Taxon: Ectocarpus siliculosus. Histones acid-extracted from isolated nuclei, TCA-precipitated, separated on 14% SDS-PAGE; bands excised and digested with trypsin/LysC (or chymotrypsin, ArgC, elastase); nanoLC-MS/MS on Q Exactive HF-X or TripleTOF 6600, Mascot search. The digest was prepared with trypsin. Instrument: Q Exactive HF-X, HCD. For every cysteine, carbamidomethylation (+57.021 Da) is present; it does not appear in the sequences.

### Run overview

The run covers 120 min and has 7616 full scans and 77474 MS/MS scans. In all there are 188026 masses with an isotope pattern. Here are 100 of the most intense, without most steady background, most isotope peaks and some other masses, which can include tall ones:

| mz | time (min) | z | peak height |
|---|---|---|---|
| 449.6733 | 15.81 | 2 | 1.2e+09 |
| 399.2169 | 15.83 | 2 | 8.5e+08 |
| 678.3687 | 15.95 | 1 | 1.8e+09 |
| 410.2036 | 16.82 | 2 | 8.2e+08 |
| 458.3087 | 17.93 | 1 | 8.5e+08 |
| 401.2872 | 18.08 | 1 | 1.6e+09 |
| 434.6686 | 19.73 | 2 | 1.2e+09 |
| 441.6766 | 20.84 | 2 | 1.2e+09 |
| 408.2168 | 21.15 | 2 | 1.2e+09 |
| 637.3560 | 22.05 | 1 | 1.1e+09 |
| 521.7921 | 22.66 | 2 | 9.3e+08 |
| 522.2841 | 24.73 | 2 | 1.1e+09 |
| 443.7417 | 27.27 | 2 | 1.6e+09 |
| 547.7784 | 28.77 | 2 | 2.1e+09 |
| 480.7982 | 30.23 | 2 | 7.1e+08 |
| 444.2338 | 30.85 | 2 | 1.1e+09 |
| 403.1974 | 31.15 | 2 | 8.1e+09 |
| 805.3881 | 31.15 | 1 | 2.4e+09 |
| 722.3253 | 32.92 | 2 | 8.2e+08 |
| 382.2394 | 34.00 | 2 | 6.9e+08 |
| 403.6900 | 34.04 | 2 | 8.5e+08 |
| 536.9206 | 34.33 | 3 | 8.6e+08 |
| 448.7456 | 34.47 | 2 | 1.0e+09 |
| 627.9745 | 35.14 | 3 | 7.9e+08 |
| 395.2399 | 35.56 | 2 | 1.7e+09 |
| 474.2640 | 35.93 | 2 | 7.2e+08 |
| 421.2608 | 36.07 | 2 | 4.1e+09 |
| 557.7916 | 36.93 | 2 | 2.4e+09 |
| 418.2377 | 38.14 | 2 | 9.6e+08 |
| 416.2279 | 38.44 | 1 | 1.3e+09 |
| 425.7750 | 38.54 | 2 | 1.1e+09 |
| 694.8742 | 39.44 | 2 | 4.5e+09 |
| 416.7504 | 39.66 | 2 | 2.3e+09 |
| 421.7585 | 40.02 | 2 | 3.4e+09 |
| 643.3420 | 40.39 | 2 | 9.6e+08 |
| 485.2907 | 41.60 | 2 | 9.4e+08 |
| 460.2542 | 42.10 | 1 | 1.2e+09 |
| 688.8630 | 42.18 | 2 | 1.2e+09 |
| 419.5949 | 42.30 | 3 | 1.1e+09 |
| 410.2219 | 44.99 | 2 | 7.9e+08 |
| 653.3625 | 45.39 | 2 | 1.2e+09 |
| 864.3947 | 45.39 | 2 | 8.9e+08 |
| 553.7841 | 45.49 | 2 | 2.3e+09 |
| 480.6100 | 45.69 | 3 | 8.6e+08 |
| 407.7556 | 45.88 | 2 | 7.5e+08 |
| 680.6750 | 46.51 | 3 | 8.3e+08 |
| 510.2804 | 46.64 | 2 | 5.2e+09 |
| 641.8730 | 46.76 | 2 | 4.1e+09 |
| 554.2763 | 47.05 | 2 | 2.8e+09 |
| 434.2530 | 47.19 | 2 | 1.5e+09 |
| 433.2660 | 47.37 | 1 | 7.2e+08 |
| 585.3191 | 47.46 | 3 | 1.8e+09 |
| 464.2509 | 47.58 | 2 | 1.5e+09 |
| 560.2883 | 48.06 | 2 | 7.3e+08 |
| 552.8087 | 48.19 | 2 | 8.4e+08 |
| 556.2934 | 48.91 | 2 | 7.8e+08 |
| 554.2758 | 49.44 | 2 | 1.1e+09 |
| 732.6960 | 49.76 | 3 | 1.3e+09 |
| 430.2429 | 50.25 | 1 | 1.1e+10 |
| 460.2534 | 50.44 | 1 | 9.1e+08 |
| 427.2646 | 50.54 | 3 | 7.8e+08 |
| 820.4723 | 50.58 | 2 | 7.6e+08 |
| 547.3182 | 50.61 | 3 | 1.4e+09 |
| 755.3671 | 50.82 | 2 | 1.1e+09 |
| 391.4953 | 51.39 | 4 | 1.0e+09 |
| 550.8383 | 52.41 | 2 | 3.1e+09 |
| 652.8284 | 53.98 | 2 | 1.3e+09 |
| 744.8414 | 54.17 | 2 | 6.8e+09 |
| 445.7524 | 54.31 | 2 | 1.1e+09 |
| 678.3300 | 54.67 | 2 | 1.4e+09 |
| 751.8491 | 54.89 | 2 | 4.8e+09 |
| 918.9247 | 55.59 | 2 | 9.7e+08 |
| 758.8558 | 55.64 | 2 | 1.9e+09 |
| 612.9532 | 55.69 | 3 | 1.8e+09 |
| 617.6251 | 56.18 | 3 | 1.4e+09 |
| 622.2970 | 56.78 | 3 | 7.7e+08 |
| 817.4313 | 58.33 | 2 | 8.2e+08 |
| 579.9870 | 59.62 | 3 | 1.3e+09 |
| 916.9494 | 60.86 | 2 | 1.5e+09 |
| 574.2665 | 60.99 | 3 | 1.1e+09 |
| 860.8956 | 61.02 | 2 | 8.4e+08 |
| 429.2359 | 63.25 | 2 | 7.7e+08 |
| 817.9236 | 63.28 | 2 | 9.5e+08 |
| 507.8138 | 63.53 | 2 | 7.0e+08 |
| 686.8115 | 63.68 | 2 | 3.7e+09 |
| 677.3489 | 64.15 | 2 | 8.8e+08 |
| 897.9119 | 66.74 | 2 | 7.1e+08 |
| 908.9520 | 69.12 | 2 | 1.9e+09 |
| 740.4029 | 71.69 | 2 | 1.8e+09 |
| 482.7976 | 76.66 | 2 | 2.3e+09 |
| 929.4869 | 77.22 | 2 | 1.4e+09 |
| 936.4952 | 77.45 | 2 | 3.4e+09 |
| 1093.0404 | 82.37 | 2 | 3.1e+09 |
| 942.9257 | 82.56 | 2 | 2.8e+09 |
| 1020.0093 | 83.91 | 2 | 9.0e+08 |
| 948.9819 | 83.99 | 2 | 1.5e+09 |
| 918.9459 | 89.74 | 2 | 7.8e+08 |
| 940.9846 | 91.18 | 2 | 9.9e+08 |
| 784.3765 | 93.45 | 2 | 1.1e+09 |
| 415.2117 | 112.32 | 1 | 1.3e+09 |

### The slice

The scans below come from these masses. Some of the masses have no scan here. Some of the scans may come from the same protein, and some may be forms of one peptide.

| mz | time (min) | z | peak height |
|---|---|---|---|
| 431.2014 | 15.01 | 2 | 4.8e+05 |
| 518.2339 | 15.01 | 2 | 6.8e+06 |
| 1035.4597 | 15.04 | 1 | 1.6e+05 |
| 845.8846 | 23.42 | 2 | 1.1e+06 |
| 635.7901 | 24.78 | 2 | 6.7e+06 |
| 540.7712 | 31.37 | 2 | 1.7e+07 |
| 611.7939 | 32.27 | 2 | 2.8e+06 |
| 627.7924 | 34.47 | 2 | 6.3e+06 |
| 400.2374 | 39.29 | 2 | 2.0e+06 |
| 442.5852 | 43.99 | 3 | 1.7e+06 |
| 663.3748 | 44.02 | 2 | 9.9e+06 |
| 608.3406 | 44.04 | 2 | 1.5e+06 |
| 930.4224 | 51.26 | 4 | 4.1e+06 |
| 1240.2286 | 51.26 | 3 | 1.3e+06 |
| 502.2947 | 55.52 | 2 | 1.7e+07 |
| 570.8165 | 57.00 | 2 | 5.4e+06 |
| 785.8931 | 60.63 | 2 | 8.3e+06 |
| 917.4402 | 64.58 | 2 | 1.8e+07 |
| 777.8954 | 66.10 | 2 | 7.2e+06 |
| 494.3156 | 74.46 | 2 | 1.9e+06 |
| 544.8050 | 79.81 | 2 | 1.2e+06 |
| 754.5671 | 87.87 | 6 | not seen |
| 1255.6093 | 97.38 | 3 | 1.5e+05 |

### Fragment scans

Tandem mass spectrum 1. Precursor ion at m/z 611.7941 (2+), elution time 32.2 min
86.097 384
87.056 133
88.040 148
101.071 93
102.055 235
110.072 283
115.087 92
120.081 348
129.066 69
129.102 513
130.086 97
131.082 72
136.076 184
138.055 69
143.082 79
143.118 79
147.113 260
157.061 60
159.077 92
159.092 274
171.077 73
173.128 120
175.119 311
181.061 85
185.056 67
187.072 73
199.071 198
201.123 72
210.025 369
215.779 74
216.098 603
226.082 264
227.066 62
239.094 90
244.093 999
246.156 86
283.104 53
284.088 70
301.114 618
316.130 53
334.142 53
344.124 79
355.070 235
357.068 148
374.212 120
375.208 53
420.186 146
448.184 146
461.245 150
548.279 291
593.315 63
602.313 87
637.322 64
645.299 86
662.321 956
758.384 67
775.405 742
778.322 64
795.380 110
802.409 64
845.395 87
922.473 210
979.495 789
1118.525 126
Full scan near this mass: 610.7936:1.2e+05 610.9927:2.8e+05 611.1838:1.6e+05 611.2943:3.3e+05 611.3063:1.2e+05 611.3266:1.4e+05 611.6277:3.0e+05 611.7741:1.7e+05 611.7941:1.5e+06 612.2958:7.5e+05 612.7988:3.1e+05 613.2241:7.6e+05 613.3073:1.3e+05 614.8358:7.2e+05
Fragment ions: 175.119 [y(1)], 246.156 [y(2)], 374.212 [y(3)], 461.245 [y(4)], 548.279 [y(5)], 662.321 [y(6)], 775.405 [y(7)], 922.473 [y(8)], 979.495 [y(9)], 244.093 [b(2)], 301.114 [b(3)], 448.184 [b(4)], 645.299 [y(6)-NH3], 758.384 [y(7)-NH3], 226.082 [b(2)-H2O], 227.066 [b(2)-NH3], 283.104 [b(3)-H2O], 284.088 [b(3)-NH3], 87.056 [a(1)], 216.098 [a(2)], 420.186 [a(4)], 159.077 [int. EG-CO], 187.072 [int. EG], 316.130 [int. EGF-H2O], 334.142 [int. EGF], 86.097 [immonium L/I], 101.071 [immonium Q], 102.055 [immonium E], 120.081 [immonium F]
Candidates: {"NEGFINSSQAR": "99%"}
From: Cytokinin riboside 5'-monophosphate phosphoribohydrolase (Esi_0244_0020, D7FT30)

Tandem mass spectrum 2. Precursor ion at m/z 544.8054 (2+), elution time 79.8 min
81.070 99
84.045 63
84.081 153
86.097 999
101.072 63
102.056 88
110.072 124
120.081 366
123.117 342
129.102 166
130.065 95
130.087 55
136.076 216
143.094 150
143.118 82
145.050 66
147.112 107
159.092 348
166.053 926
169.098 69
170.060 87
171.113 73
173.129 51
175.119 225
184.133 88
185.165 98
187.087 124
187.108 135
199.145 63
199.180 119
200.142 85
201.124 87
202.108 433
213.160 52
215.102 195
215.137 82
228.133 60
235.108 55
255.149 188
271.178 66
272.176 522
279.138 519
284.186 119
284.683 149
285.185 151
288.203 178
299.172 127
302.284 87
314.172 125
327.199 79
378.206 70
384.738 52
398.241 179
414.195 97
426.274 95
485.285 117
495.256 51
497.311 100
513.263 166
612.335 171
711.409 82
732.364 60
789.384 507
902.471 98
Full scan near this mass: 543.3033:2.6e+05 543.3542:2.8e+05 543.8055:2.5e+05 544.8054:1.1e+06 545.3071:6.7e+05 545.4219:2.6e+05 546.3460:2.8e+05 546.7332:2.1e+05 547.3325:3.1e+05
Fragment ions: 166.053 [y(1)], 279.138 [y(2)], 378.206 [y(3)], 215.102 [b(2)], 314.172 [b(3)], 513.263 [b(6)], 612.335 [b(7)], 711.409 [b(8)], 102.056 [y(1)-CH4SO], 215.137 [y(2)-CH4SO], 495.256 [b(6)-H2O], 187.108 [a(2)], 228.133 [int. VAG], 299.172 [int. VAGA], 86.097 [immonium L/I]
Candidates: {"VDVAGAVVVIM(+15.99)": "99%"}
From: Uncharacterized protein (Esi_0110_0012, D7FHP7)

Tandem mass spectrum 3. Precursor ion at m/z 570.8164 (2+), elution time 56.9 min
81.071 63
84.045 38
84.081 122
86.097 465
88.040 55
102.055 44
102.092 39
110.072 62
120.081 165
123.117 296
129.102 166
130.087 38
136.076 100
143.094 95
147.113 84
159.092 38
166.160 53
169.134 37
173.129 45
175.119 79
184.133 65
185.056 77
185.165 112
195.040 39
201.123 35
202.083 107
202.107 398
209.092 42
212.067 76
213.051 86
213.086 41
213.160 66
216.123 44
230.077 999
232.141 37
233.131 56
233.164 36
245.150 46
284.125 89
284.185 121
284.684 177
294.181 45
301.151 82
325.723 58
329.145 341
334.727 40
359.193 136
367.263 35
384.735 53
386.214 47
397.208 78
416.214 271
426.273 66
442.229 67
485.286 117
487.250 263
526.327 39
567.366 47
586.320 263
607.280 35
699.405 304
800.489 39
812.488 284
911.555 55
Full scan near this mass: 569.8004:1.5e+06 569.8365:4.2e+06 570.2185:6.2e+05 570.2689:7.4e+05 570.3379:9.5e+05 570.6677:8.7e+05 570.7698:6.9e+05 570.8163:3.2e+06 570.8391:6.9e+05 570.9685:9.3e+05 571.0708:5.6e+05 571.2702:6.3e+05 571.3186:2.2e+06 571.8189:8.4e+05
Fragment ions: 147.113 [y(1)], 359.193 [y(3)], 416.214 [y(4)], 487.250 [y(5)], 586.320 [y(6)], 699.405 [y(7)], 812.488 [y(8)], 911.555 [y(9)], 230.077 [b(2)], 329.145 [b(3)], 442.229 [b(4)], 129.102 [y(1)-H2O], 130.087 [y(1)-NH3], 212.067 [b(2)-H2O], 213.051 [b(2)-NH3], 88.040 [a(1)], 202.083 [a(2)], 301.151 [a(3)], 185.165 [int. VL-CO], 213.086 [int. PD], 213.160 [int. VL], 84.081 [immonium K-NH3], 86.097 [immonium L/I]
Candidates: {"DNVLLVAGPDK": "99%"}
From: Uncharacterized protein (Esi_0144_0067, D7FKJ3)

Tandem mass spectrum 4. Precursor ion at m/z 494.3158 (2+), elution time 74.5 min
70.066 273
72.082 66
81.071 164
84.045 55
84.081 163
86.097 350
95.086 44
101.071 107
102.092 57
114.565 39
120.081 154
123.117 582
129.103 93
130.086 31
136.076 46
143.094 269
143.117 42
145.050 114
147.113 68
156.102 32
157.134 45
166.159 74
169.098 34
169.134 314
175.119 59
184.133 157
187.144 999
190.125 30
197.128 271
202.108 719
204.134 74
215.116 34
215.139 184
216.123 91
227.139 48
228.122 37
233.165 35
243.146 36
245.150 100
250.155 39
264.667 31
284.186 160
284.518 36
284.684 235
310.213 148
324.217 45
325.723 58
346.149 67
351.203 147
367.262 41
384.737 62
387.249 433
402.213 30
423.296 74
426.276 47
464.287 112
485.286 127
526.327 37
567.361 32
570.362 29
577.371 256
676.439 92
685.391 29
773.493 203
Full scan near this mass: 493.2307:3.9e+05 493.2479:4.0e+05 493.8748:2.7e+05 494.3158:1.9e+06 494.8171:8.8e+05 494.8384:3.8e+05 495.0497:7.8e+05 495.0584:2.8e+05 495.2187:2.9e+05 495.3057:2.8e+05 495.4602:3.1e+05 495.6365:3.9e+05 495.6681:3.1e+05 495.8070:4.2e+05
Fragment ions: 147.113 [y(1)], 204.134 [y(2)], 351.203 [y(3)], 464.287 [y(4)], 577.371 [y(5)], 676.439 [y(6)], 773.493 [y(7)], 387.249 [y(7)++], 215.139 [b(2)], 129.103 [y(1)-H2O], 130.086 [y(1)-NH3], 197.128 [b(2)-H2O], 187.144 [a(2)], 310.213 [int. LPV], 423.296 [int. LPVI], 570.362 [int. PVILF], 70.066 [immonium P], 72.082 [immonium V], 84.081 [immonium K-NH3], 86.097 [immonium L/I], 120.081 [immonium F]
Candidates: {"TLPVILFGK": "99%"}
From: Cytokinin riboside 5'-monophosphate phosphoribohydrolase (Esi_0244_0020, D7FT30)

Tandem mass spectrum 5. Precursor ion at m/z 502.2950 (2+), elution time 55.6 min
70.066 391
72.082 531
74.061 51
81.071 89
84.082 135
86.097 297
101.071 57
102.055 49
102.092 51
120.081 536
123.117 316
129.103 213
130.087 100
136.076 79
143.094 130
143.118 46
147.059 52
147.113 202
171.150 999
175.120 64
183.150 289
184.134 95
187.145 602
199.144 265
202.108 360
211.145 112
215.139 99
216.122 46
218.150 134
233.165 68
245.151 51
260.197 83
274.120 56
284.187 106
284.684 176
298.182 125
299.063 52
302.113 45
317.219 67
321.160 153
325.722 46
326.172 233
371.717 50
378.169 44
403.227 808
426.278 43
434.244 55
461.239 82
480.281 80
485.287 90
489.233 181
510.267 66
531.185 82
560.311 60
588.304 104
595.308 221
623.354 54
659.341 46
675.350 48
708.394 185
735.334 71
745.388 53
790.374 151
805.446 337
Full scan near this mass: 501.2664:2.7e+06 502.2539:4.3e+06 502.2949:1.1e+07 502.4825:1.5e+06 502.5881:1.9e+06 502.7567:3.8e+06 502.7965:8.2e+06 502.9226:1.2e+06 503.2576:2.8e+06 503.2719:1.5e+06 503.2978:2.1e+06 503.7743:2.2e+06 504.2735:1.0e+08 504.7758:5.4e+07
Fragment ions: 147.113 [y(1)], 218.150 [y(2)], 317.219 [y(3)], 480.281 [y(4)], 595.308 [y(5)], 708.394 [y(6)], 805.446 [y(7)], 403.227 [y(7)++], 199.144 [b(2)], 129.103 [y(1)-H2O], 130.087 [y(1)-NH3], 171.150 [a(2)], 183.150 [int. PL-CO], 211.145 [int. PL], 326.172 [int. PLD], 378.169 [int. DYV], 489.233 [int. PLDY], 588.304 [int. PLDYV], 659.341 [int. PLDYVA], 70.066 [immonium P], 72.082 [immonium V], 84.082 [immonium K-NH3], 86.097 [immonium L/I], 136.076 [immonium Y]
Candidates: {"VVPLDYVAK": "99%"}
From: Uncharacterized protein (Esi_0144_0067, D7FKJ3)

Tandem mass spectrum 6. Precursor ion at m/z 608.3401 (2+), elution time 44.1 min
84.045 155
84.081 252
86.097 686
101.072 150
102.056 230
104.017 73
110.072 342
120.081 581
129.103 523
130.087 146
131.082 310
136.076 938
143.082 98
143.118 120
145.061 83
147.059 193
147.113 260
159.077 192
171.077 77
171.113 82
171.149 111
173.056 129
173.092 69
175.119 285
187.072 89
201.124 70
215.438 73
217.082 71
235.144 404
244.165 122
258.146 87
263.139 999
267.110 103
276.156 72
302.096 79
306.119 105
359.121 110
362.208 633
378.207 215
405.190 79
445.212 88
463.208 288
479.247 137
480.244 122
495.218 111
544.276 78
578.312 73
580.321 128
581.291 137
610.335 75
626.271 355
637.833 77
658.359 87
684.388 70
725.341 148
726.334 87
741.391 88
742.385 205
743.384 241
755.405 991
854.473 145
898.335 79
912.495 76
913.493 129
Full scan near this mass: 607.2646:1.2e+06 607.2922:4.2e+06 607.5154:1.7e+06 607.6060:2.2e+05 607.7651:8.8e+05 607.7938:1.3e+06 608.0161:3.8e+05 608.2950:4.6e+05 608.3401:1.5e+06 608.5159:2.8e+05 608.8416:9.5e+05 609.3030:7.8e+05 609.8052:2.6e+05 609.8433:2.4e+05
Fragment ions: 147.113 [y(1)], 658.359 [y(8)], 755.405 [y(9)], 378.207 [y(9)++], 854.473 [y(10)], 263.139 [b(2)], 362.208 [b(3)], 129.103 [y(1)-H2O], 130.087 [y(1)-NH3], 235.144 [a(2)], 84.081 [immonium K-NH3], 136.076 [immonium Y]
Candidates: {"VYVVPGGGPGSVK": "85%"}
From: DUF218 domain-containing protein (Esi_0110_0038, D7FHQ8)

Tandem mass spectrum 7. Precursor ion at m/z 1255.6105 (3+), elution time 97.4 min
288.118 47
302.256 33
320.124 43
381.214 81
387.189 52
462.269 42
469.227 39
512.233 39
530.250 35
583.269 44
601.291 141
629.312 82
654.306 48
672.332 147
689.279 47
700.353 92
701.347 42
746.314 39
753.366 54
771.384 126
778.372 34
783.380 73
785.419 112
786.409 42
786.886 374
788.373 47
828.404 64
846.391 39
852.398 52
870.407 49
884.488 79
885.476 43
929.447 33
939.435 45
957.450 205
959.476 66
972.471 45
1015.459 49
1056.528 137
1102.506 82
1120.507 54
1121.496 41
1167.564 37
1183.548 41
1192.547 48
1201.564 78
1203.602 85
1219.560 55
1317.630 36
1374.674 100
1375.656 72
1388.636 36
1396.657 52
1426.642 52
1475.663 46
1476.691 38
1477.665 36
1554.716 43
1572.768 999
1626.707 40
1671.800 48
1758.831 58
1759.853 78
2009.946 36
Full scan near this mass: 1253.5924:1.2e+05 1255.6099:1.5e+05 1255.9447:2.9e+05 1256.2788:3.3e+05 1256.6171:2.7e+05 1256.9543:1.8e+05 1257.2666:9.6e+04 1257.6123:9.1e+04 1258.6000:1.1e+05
Fragment ions: 1375.656 [y(13)], 959.476 [y(19)++], 785.419 [b(8)], 884.488 [b(9)], 1572.768 [b(17)], 1758.831 [b(19)], 1554.716 [b(17)-H2O], 288.118 [int. AES], 387.189 [int. VAES]
Candidates: {"LPYPGSAVVAESGGTGEGESETAAAVGGDNEPGLFSARR selected as M+2": "60%", "EMQRSLTETEEALGGDLVLHAVTTYGATQGAEGSSR": "10%"}
The evidence is split between these peptides.
From: DUF218 domain-containing protein (Esi_0110_0038, D7FHQ8), if the peptide is right

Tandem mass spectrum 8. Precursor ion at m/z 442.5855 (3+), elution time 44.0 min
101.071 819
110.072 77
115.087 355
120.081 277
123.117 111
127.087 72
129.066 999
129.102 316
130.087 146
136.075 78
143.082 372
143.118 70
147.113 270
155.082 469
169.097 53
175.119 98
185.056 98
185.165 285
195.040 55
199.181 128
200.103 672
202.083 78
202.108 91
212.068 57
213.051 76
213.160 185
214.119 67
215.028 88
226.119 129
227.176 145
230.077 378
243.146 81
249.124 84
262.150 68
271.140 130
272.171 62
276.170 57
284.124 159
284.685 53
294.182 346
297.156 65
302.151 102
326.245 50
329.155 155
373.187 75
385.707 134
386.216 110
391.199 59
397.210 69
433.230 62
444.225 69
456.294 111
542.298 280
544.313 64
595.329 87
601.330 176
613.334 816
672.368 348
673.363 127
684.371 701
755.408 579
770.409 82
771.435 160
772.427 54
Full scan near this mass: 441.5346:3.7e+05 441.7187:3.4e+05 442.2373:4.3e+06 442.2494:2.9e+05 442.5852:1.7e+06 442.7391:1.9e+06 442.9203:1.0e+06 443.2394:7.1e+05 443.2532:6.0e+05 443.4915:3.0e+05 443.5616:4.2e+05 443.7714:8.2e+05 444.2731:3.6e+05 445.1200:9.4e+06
Against scan 3, the neutral mass is about 185.12 Da heavier. The peaks in common include that scan's b(2) and y(1). Shifted by that mass: that scan's y(3) to 544.313 (y(5) here), y(4) to 601.330 (y(6) here), y(5) to 672.368 (y(7) here), y(6) to 771.435 (y(8) here).
Fragment ions: 147.113 [y(1)], 544.313 [y(5)], 601.330 [y(6)], 672.368 [y(7)], 771.435 [y(8)], 230.077 [b(2)], 129.102 [y(1)-H2O], 130.087 [y(1)-NH3], 212.068 [b(2)-H2O], 213.051 [b(2)-NH3], 202.083 [a(2)]
Candidates: {"DNVLLVAGPDKGK": "90%"}
From: Uncharacterized protein (Esi_0144_0067, D7FKJ3)

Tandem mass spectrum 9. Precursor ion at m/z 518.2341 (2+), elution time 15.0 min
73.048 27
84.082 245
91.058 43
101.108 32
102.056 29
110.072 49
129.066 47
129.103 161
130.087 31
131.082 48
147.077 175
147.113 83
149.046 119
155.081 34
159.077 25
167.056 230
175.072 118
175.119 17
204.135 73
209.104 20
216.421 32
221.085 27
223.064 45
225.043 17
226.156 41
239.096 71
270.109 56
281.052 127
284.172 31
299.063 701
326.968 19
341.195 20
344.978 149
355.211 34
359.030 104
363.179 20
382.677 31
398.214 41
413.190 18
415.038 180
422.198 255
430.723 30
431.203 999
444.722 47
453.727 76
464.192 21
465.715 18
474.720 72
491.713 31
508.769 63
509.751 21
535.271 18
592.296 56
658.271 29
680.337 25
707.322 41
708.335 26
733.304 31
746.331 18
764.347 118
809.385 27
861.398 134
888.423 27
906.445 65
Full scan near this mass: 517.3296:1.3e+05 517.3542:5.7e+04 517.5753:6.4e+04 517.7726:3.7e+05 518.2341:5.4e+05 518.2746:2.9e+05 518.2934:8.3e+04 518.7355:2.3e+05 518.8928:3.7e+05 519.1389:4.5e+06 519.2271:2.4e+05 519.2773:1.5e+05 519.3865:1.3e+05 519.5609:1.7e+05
Fragment ions: 147.113 [y(1)], 204.135 [y(2)], 341.195 [y(3)], 398.214 [y(4)], 535.271 [y(5)], 592.296 [y(6)], 707.322 [y(7)], 764.347 [y(8)], 382.677 [y(8)++], 861.398 [y(9)], 431.203 [y(9)++], 474.720 [y(10)++], 175.072 [b(2)], 129.103 [y(1)-H2O], 130.087 [y(1)-NH3], 746.331 [y(8)-H2O], 422.198 [y(9)-H2O++], 465.715 [y(10)-H2O++], 147.077 [a(2)], 155.081 [int. PG], 270.109 [int. PGD], 464.192 [int. PGDGH], 84.082 [immonium K-NH3], 101.108 [immonium K], 110.072 [immonium H]
Candidates: {"SSPGDGHGHGK": "99%"}
From: Uncharacterized protein (Esi_0110_0012, D7FHP7)

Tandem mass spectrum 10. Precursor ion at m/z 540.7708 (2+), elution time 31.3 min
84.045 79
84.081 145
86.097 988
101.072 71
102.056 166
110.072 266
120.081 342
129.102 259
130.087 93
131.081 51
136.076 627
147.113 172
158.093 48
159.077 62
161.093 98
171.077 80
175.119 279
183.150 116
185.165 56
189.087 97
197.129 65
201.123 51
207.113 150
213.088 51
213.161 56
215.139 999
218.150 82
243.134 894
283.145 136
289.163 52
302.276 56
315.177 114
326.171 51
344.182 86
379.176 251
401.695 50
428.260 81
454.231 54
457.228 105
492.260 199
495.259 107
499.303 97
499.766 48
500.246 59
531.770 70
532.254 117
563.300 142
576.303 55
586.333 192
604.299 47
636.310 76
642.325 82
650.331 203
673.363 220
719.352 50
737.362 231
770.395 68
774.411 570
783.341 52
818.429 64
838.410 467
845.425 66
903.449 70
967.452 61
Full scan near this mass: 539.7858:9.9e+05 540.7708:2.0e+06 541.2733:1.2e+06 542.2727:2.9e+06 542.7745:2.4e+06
Fragment ions: 175.119 [y(1)], 379.176 [y(3)], 492.260 [y(4)], 563.300 [y(5)], 650.331 [y(6)], 737.362 [y(7)], 838.410 [y(8)], 967.452 [y(9)], 243.134 [b(2)], 344.182 [b(3)], 158.093 [y(1)-NH3], 315.177 [y(3)-CH4SO], 428.260 [y(4)-CH4SO], 499.303 [y(5)-CH4SO], 586.333 [y(6)-CH4SO], 673.363 [y(7)-CH4SO], 719.352 [y(7)-H2O], 774.411 [y(8)-CH4SO], 903.449 [y(9)-CH4SO], 326.171 [b(3)-H2O], 215.139 [a(2)], 531.770 [parent-H2O++], 532.254 [parent-NH3++], 131.081 [int. SA-CO], 159.077 [int. SA], 161.093 [int. TS-CO], 171.077 [int. TS-H2O], 189.087 [int. TS], 84.045 [immonium E-H2O], 86.097 [immonium L/I], 102.056 [immonium E]
Candidates: {"LETSSALGM(+15.99)R": "99%"}
From: Uncharacterized protein (Esi_0144_0067, D7FKJ3)

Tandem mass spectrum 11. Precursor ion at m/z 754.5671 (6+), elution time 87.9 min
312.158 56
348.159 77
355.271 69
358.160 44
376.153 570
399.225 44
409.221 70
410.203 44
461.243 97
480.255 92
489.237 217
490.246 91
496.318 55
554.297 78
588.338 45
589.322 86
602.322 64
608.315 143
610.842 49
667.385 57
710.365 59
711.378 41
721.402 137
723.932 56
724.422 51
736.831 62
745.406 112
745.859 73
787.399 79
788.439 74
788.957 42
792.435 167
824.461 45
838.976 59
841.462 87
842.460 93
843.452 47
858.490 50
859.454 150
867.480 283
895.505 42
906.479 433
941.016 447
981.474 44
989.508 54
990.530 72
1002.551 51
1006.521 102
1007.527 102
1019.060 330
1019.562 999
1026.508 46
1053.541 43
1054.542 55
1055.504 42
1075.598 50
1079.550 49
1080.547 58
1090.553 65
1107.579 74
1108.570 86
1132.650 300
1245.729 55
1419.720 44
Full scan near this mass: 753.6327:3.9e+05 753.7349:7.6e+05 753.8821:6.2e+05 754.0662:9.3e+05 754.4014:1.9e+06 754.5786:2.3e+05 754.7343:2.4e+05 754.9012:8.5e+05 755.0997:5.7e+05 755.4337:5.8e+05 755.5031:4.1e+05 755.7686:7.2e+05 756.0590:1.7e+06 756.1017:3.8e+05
Fragment ions: nothing assigned
Candidates: no peptide assigned
Part of the spectrum fits: M(+15.99)DLILNAIQASFR/2 at m/z 754.40, with 376.153 [b(3)], 409.221 [y(3)], 480.255 [y(4)], 489.237 [b(4)], 602.322 [b(5)], 608.315 [y(5)], 721.402 [y(6)], 787.399 [b(7)], 792.435 [y(7)], 906.479 [y(8)], 1019.562 [y(9)], 1132.650 [y(10)], 1245.729 [y(11)]

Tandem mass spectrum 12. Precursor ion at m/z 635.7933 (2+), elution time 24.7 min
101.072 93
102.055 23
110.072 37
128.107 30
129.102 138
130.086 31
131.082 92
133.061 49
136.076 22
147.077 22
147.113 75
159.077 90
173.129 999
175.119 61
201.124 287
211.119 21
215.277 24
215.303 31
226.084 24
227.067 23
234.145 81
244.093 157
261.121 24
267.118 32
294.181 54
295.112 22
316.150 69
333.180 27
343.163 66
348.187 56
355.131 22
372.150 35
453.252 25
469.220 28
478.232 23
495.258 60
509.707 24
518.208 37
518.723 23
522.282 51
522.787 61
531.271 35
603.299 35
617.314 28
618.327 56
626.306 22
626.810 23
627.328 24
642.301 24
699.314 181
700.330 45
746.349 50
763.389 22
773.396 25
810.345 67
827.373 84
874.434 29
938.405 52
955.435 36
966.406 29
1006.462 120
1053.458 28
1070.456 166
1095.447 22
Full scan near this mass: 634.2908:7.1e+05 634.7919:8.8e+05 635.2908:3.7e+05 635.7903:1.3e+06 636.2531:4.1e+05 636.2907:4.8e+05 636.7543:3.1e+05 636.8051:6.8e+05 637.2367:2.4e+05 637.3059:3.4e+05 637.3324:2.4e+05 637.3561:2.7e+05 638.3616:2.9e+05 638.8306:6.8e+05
Fragment ions: 147.113 [y(1)], 234.145 [y(2)], 348.187 [y(3)], 495.258 [y(4)], 699.314 [y(6)], 827.373 [y(7)], 955.435 [y(8)], 1070.456 [y(9)], 201.124 [b(2)], 316.150 [b(3)], 129.102 [y(1)-H2O], 130.086 [y(1)-NH3], 478.232 [y(4)-NH3], 810.345 [y(7)-NH3], 938.405 [y(8)-NH3], 1006.462 [y(9)-CH4SO], 173.129 [a(2)], 244.093 [int. DQ], 267.118 [int. M(+15.99)F-CO], 295.112 [int. M(+15.99)F], 343.163 [int. VDQ], 372.150 [int. DQQ], 101.072 [immonium Q]
Candidates: {"TVDQQGM(+15.99)FNSK": "99%"}
From: Uncharacterized protein (Esi_0144_0067, D7FKJ3)

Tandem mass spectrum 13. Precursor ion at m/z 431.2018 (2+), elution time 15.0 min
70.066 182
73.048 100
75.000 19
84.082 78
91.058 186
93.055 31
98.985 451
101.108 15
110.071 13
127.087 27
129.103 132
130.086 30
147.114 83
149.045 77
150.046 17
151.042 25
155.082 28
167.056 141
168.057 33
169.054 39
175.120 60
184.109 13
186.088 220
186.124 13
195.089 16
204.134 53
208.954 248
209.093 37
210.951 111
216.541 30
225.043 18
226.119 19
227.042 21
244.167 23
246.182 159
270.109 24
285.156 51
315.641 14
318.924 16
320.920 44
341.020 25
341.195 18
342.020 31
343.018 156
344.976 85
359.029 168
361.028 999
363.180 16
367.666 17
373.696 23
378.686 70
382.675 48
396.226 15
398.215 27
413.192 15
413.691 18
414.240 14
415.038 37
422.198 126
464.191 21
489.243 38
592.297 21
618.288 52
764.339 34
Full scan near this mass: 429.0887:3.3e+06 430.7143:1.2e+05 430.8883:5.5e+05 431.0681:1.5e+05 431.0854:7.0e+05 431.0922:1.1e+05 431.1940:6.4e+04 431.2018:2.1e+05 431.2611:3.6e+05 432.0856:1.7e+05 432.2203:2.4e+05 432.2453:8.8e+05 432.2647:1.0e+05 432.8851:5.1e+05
Compared with scan 9, the neutral mass is about 174.06 Da lighter. The two peak together, so the shorter may have broken off the longer in the ion source. Shared peaks include that scan's y(1), y(2), y(3), y(4), y(6), y(8) and y(8)++.
Fragment ions: 147.114 [y(1)], 204.134 [y(2)], 341.195 [y(3)], 398.215 [y(4)], 592.297 [y(6)], 764.339 [y(8)], 382.675 [y(8)++], 155.082 [b(2)], 270.109 [b(3)], 464.191 [b(5)], 129.103 [y(1)-H2O], 130.086 [y(1)-NH3], 186.124 [y(2)-H2O], 127.087 [a(2)], 422.198 [parent-H2O++], 70.066 [immonium P], 84.082 [immonium K-NH3], 101.108 [immonium K], 110.071 [immonium H]
Candidates: {"PGDGHGHGK": "90%"}
From: Uncharacterized protein (Esi_0110_0012, D7FHP7)

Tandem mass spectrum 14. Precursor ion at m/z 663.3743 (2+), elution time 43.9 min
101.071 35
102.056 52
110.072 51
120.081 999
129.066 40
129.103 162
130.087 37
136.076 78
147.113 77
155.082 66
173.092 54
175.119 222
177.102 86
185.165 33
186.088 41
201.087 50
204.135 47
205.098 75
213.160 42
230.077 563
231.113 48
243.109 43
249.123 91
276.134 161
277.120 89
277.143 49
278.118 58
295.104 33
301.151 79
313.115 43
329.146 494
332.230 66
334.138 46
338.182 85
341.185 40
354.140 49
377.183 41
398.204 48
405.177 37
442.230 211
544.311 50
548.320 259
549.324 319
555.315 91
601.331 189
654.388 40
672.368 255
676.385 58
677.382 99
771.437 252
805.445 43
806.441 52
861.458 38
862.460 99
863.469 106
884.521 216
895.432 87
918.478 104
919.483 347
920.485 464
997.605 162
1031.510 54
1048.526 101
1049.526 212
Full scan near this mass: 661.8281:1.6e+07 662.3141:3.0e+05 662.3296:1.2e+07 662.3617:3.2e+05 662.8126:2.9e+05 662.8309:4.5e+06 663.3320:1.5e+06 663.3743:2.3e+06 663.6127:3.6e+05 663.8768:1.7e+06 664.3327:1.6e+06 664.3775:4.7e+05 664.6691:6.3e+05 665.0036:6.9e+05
Same neutral mass as scan 8, in a different charge state and at about the same time. Shared peaks include that scan's b(2), y(1), y(5), y(6), y(7) and y(8).
Fragment ions: 147.113 [y(1)], 204.135 [y(2)], 332.230 [y(3)], 544.311 [y(5)], 601.331 [y(6)], 672.368 [y(7)], 771.437 [y(8)], 884.521 [y(9)], 997.605 [y(10)], 230.077 [b(2)], 329.146 [b(3)], 442.230 [b(4)], 555.315 [b(5)], 654.388 [b(6)], 129.103 [y(1)-H2O], 130.087 [y(1)-NH3], 862.460 [b(9)-NH3], 301.151 [a(3)], 341.185 [int. PDK], 398.204 [int. GPDK], 863.469 [b(9)-NH3 13C]
Candidates: {"DNVLLVAGPDKGK": "99%"}
From: Uncharacterized protein (Esi_0144_0067, D7FKJ3)
Likely interfering peptide: AGFEGGQQPLYR/2 at m/z 661.83, with 129.066 [b(2)], 175.119 [y(1)], 276.134 [b(3)], 338.182 [y(2)], 405.177 [b(4)], 548.320 [y(4)], 861.458 [y(7)], 918.478 [y(8)]

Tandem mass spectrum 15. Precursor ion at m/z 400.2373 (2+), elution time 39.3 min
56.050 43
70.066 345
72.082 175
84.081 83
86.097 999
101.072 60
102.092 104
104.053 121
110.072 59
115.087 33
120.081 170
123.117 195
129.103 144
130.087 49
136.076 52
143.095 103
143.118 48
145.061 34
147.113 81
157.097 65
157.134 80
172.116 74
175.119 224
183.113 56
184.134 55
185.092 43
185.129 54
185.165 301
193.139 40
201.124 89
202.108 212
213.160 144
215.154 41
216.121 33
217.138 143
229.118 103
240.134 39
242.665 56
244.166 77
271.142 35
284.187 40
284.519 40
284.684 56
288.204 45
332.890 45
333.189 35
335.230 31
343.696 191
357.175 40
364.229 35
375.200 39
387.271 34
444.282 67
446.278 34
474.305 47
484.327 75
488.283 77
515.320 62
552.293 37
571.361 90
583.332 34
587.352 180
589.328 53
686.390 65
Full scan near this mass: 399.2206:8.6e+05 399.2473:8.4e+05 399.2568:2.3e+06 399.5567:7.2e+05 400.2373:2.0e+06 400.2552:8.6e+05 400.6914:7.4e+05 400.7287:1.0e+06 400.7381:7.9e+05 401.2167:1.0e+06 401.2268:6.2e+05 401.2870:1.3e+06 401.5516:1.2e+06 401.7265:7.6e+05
Fragment ions: 175.119 [y(1)], 288.204 [y(2)], 387.271 [y(3)], 484.327 [y(4)], 242.665 [y(4)++], 571.361 [y(5)], 686.390 [y(6)], 343.696 [y(6)++], 229.118 [b(2)], 201.124 [a(2)], 70.066 [immonium P], 72.082 [immonium V], 86.097 [immonium L/I]
Candidates: {"LDSPVLR": "80%", "LPDSIVR": "20%"}
The evidence is split between these peptides.
From: Uncharacterized protein (Esi_0464_0013, D7G246), if the peptide is right

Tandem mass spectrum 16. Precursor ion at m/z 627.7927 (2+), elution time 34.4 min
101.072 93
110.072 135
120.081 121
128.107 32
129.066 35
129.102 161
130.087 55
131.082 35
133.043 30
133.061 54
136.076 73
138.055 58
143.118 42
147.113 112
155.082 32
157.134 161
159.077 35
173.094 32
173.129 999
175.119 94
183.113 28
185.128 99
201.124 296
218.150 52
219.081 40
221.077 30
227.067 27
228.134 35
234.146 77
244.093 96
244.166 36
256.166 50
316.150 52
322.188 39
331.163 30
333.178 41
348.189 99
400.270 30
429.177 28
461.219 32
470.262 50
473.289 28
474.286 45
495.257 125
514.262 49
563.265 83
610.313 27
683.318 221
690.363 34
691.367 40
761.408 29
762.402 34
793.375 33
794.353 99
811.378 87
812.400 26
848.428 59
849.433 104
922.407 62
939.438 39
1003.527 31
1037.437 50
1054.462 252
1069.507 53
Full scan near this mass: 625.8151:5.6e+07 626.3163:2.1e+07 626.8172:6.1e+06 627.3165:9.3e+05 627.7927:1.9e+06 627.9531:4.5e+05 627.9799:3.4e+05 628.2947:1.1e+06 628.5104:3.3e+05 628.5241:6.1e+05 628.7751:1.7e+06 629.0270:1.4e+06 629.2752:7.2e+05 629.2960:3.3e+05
Against scan 12, this peptide measures about 16.00 Da lighter. Recurring here: scan 12's b(2), b(3), y(1), y(2), y(3) and y(4). Shifted by that mass: that scan's y(6) to 683.318, y(7) to 811.378, y(8) to 939.438, y(9) to 1054.462.
Fragment ions: 147.113 [y(1)], 234.146 [y(2)], 348.189 [y(3)], 495.257 [y(4)], 683.318 [y(6)], 811.378 [y(7)], 939.438 [y(8)], 1054.462 [y(9)], 201.124 [b(2)], 316.150 [b(3)], 129.102 [y(1)-H2O], 130.087 [y(1)-NH3], 331.163 [y(3)-NH3], 793.375 [y(7)-H2O], 794.353 [y(7)-NH3], 922.407 [y(8)-NH3], 461.219 [y(8)-H2O++], 1037.437 [y(9)-NH3], 183.113 [b(2)-H2O], 173.129 [a(2)], 244.093 [int. DQ], 101.072 [immonium Q], 120.081 [immonium F]
Candidates: {"TVDQQGMFNSK": "99%"}
From: Uncharacterized protein (Esi_0144_0067, D7FKJ3)

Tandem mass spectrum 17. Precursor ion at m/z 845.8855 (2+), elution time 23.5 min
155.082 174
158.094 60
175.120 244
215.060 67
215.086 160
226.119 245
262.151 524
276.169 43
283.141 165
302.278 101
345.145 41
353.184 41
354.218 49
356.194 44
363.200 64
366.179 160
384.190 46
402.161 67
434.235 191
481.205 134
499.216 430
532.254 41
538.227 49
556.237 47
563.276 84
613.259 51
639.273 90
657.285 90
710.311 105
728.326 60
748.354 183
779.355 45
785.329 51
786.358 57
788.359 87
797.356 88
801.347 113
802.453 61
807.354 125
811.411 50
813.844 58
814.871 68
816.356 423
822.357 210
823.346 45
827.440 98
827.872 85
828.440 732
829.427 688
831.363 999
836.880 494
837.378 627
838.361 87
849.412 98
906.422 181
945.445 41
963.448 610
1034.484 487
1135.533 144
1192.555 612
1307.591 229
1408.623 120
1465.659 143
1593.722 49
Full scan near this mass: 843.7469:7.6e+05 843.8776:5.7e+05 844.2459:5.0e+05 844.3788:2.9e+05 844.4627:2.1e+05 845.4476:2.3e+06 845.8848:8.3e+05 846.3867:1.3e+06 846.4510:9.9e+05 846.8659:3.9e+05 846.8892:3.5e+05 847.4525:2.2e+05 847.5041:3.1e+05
Fragment ions: 175.120 [y(1)], 276.169 [y(2)], 363.200 [y(3)], 434.235 [y(4)], 563.276 [y(5)], 748.354 [y(8)], 849.412 [y(9)], 906.422 [y(10)], 963.448 [y(11)], 1034.484 [y(12)], 1135.533 [y(13)], 1192.555 [y(14)], 1307.591 [y(15)], 1408.623 [y(16)], 1465.659 [y(17)], 1593.722 [y(19)], 797.356 [y(19)++], 155.082 [b(2)], 226.119 [b(3)], 283.141 [b(4)], 384.190 [b(5)], 499.216 [b(6)], 556.237 [b(7)], 657.285 [b(8)], 728.326 [b(9)], 785.329 [b(10)], 158.094 [y(1)-NH3], 945.445 [y(11)-H2O], 788.359 [y(19)-H2O++], 366.179 [b(5)-H2O], 481.205 [b(6)-H2O], 538.227 [b(7)-H2O], 639.273 [b(8)-H2O], 710.311 [b(9)-H2O], 356.194 [a(5)], 836.880 [parent-H2O++], 837.378 [parent-NH3++]
Candidates: {"PGAGTDGTAGGTGGAEASTR": "99%"}
From: Uncharacterized protein (Esi_0110_0012, D7FHP7)

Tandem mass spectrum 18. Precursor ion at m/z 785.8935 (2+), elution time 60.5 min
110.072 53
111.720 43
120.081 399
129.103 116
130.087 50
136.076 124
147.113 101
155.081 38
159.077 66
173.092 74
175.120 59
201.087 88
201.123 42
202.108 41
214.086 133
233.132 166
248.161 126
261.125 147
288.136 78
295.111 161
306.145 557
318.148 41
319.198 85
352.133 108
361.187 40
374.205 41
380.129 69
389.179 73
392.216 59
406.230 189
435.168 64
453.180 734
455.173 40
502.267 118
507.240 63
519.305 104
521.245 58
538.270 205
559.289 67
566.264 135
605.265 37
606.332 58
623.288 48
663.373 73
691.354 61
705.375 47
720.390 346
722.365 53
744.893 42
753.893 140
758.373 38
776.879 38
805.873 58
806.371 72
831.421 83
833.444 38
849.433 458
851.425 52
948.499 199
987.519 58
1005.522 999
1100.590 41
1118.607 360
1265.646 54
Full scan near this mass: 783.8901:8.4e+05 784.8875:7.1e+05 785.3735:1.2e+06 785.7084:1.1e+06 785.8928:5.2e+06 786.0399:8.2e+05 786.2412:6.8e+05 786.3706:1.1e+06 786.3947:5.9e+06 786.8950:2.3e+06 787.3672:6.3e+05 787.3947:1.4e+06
Fragment ions: 147.113 [y(1)], 248.161 [y(2)], 319.198 [y(3)], 406.230 [y(4)], 663.373 [y(7)], 720.390 [y(8)], 849.433 [y(9)], 948.499 [y(10)], 1005.522 [y(11)], 1118.607 [y(12)], 1265.646 [y(13)], 159.077 [b(2)], 306.145 [b(3)], 453.180 [b(4)], 566.264 [b(5)], 623.288 [b(6)], 129.103 [y(1)-H2O], 130.087 [y(1)-NH3], 831.421 [y(9)-H2O], 987.519 [y(11)-H2O], 1100.590 [y(12)-H2O], 288.136 [b(3)-H2O], 435.168 [b(4)-H2O], 502.267 [b(5)-CH4SO], 559.289 [b(6)-CH4SO], 538.270 [a(5)], 753.893 [parent-CH4SO++], 155.081 [int. AT-H2O], 173.092 [int. AT], 201.123 [int. SL], 233.132 [int. M(+15.99)I-CO], 261.125 [int. M(+15.99)I], 295.111 [int. FM(+15.99)], 318.148 [int. M(+15.99)IG], 352.133 [int. GFM(+15.99)], 120.081 [immonium F]
Candidates: {"TGFM(+15.99)IGVEGGSLSATK": "99%"}
From: Uncharacterized protein (Esi_0144_0067, D7FKJ3)

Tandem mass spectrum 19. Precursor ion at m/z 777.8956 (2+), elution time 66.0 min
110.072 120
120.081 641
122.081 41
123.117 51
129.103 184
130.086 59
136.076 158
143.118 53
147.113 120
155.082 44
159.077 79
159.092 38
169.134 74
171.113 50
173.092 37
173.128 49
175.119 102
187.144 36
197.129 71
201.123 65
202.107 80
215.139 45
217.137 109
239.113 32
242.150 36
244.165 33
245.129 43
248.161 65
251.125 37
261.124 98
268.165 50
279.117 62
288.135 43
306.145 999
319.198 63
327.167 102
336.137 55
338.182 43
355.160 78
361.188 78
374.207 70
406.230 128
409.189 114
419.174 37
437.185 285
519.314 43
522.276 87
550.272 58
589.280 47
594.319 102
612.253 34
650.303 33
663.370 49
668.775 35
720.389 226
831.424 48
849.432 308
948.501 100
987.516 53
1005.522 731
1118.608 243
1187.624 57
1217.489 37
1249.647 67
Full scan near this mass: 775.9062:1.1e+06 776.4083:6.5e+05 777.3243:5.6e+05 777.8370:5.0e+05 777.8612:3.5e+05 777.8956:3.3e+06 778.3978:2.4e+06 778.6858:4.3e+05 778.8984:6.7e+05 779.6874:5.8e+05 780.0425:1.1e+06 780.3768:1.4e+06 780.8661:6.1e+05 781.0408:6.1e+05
Relative to scan 18, this peptide measures about 16.00 Da lighter. Recurring here: that scan's y(3), y(4), y(7), y(8), y(9), y(10), y(11) and y(12). Shifted by that mass: that scan's b(4) to 437.185, b(5) to 550.272, y(13) to 1249.647.
Fragment ions: 147.113 [y(1)], 248.161 [y(2)], 319.198 [y(3)], 406.230 [y(4)], 519.314 [y(5)], 663.370 [y(7)], 720.389 [y(8)], 849.432 [y(9)], 948.501 [y(10)], 1005.522 [y(11)], 1118.608 [y(12)], 1249.647 [y(13)], 159.077 [b(2)], 306.145 [b(3)], 437.185 [b(4)], 550.272 [b(5)], 129.103 [y(1)-H2O], 130.086 [y(1)-NH3], 831.424 [y(9)-H2O], 987.516 [y(11)-H2O], 288.135 [b(3)-H2O], 419.174 [b(4)-H2O], 589.280 [b(6)-H2O], 409.189 [a(4)], 522.276 [a(5)], 143.118 [int. IG-CO], 155.082 [int. AT-H2O], 171.113 [int. IG], 173.092 [int. AT], 173.128 [int. SL-CO], 201.123 [int. SL], 279.117 [int. FM], 336.137 [int. GFM], 120.081 [immonium F]
Candidates: {"TGFMIGVEGGSLSATK": "99%"}
From: Uncharacterized protein (Esi_0144_0067, D7FKJ3)

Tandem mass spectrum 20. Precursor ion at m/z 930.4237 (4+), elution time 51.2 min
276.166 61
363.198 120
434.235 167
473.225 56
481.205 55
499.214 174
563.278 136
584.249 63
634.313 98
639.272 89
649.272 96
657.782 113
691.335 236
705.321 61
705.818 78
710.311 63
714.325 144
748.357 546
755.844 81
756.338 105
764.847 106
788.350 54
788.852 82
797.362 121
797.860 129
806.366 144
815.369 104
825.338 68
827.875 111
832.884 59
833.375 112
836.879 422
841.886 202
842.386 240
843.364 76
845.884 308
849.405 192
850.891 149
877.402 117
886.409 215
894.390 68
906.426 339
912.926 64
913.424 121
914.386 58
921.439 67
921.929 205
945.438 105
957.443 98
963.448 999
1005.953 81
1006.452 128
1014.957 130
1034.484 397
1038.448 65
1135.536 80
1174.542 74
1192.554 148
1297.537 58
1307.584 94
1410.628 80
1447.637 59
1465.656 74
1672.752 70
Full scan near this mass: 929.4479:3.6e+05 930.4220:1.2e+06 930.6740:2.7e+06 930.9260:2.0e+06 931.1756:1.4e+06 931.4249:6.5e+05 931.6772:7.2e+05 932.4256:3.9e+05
Relative to scan 17, this peptide measures about 2027.91 Da heavier. The peaks in common include that scan's y(10), y(11), y(12), y(13), y(14), y(15), y(17) and y(19)++.
Fragment ions: 276.166 [y(2)], 363.198 [y(3)], 434.235 [y(4)], 563.278 [y(5)], 634.313 [y(6)], 691.335 [y(7)], 748.357 [y(8)], 849.405 [y(9)], 906.426 [y(10)], 963.448 [y(11)], 1034.484 [y(12)], 1135.536 [y(13)], 1192.554 [y(14)], 1307.584 [y(15)], 1465.656 [y(17)], 797.362 [y(19)++], 845.884 [y(20)++], 1038.448 [b(8)], 584.249 [b(9)++], 657.782 [b(10)++], 714.325 [b(11)++], 764.847 [b(12)++], 815.369 [b(13)++], 850.891 [b(14)++], 886.409 [b(15)++], 921.929 [b(16)++], 957.443 [b(17)++], 1014.957 [b(18)++], 945.438 [y(11)-H2O], 473.225 [y(11)-H2O++], 1174.542 [y(14)-H2O], 1447.637 [y(17)-H2O], 788.350 [y(19)-H2O++], 788.852 [y(19)-NH3++], 1672.752 [y(20)-H2O], 836.879 [y(20)-H2O++], 894.390 [y(21)-H2O++], 1297.537 [b(10)-NH3], 649.272 [b(10)-NH3++], 1410.628 [b(11)-NH3], 705.321 [b(11)-H2O++], 705.818 [b(11)-NH3++], 755.844 [b(12)-H2O++], 756.338 [b(12)-NH3++], 806.366 [b(13)-H2O++], 841.886 [b(14)-H2O++], 877.402 [b(15)-H2O++], 912.926 [b(16)-H2O++], 1005.953 [b(18)-H2O++], 1006.452 [b(18)-NH3++], 499.214 [int. PGAGTD], 797.860 [y(19)++ 13C], 842.386 [b(14)-H2O++ 13C], 913.424 [b(16)-H2O++ 13C]
Candidates: {"QHKEEQEEEFLTTAAAADPGAGTDGTAGGTGGAEASTR": "98%"}
From: Uncharacterized protein (Esi_0110_0012, D7FHP7)

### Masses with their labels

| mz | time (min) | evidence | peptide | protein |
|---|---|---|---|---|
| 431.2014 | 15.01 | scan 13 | PGDGHGHGK | Uncharacterized protein (D7FHP7) |
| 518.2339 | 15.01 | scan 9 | SSPGDGHGHGK | Uncharacterized protein (D7FHP7) |
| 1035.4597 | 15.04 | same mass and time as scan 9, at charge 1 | SSPGDGHGHGK | Uncharacterized protein (D7FHP7) |
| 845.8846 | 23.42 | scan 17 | PGAGTDGTAGGTGGAEASTR | Uncharacterized protein (D7FHP7) |
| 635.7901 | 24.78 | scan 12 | TVDQQGM(+15.99)FNSK | Uncharacterized protein (D7FKJ3) |
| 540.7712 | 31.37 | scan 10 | LETSSALGM(+15.99)R | Uncharacterized protein (D7FKJ3) |
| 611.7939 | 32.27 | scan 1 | NEGFINSSQAR | Cytokinin riboside 5'-monophosphate phosphoribohydrolase (D7FT30) |
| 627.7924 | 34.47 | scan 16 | TVDQQGMFNSK | Uncharacterized protein (D7FKJ3) |
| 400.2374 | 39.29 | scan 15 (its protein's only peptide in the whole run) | LDSPVLR (uncertain) | Uncharacterized protein (D7G246), if the peptide is right (rests on one peptide) |
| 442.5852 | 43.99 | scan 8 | DNVLLVAGPDKGK | Uncharacterized protein (D7FKJ3) |
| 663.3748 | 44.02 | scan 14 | DNVLLVAGPDKGK | Uncharacterized protein (D7FKJ3) |
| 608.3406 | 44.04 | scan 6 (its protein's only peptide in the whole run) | VYVVPGGGPGSVK | DUF218 domain-containing protein (D7FHQ8) (rests on one peptide) |
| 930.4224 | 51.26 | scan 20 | QHKEEQEEEFLTTAAAADPGAGTDGTAGGTGGAEASTR | Uncharacterized protein (D7FHP7) |
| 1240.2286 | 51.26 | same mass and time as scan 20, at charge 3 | QHKEEQEEEFLTTAAAADPGAGTDGTAGGTGGAEASTR | Uncharacterized protein (D7FHP7) |
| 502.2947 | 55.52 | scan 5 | VVPLDYVAK | Uncharacterized protein (D7FKJ3) |
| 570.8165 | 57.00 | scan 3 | DNVLLVAGPDK | Uncharacterized protein (D7FKJ3) |
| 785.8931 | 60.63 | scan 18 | TGFM(+15.99)IGVEGGSLSATK | Uncharacterized protein (D7FKJ3) |
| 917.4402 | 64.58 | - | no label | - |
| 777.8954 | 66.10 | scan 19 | TGFMIGVEGGSLSATK | Uncharacterized protein (D7FKJ3) |
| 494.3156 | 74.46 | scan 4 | TLPVILFGK | Cytokinin riboside 5'-monophosphate phosphoribohydrolase (D7FT30) |
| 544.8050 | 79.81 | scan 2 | VDVAGAVVVIM(+15.99) | Uncharacterized protein (D7FHP7) |
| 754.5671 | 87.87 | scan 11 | no label | - |
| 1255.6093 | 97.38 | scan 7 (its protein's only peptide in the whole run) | LPYPGSAVVAESGGTGEGESETAAAVGGDNEPGLFSARR selected as M+2 (uncertain) | DUF218 domain-containing protein (D7FHQ8), if the peptide is right (rests on one peptide) |

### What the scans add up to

- Scans 1 and 4: 2 peptides of Cytokinin riboside 5'-monophosphate phosphoribohydrolase (Esi_0244_0020, D7FT30). These scans cover residues 20-30 and 153-161 of its 215 residues.
- Scans 2, 9, 13, 17 and 20: 5 peptides of Uncharacterized protein (Esi_0110_0012, D7FHP7). These scans cover residues 1145-1155 and 1221-1269 of its 1269 residues.
- Scans 3, 5, 8, 10, 12, 14, 16, 18 and 19: 6 peptides of Uncharacterized protein (Esi_0144_0067, D7FKJ3). These scans cover residues 274-302, 307-316 and 320-339 of its 348 residues.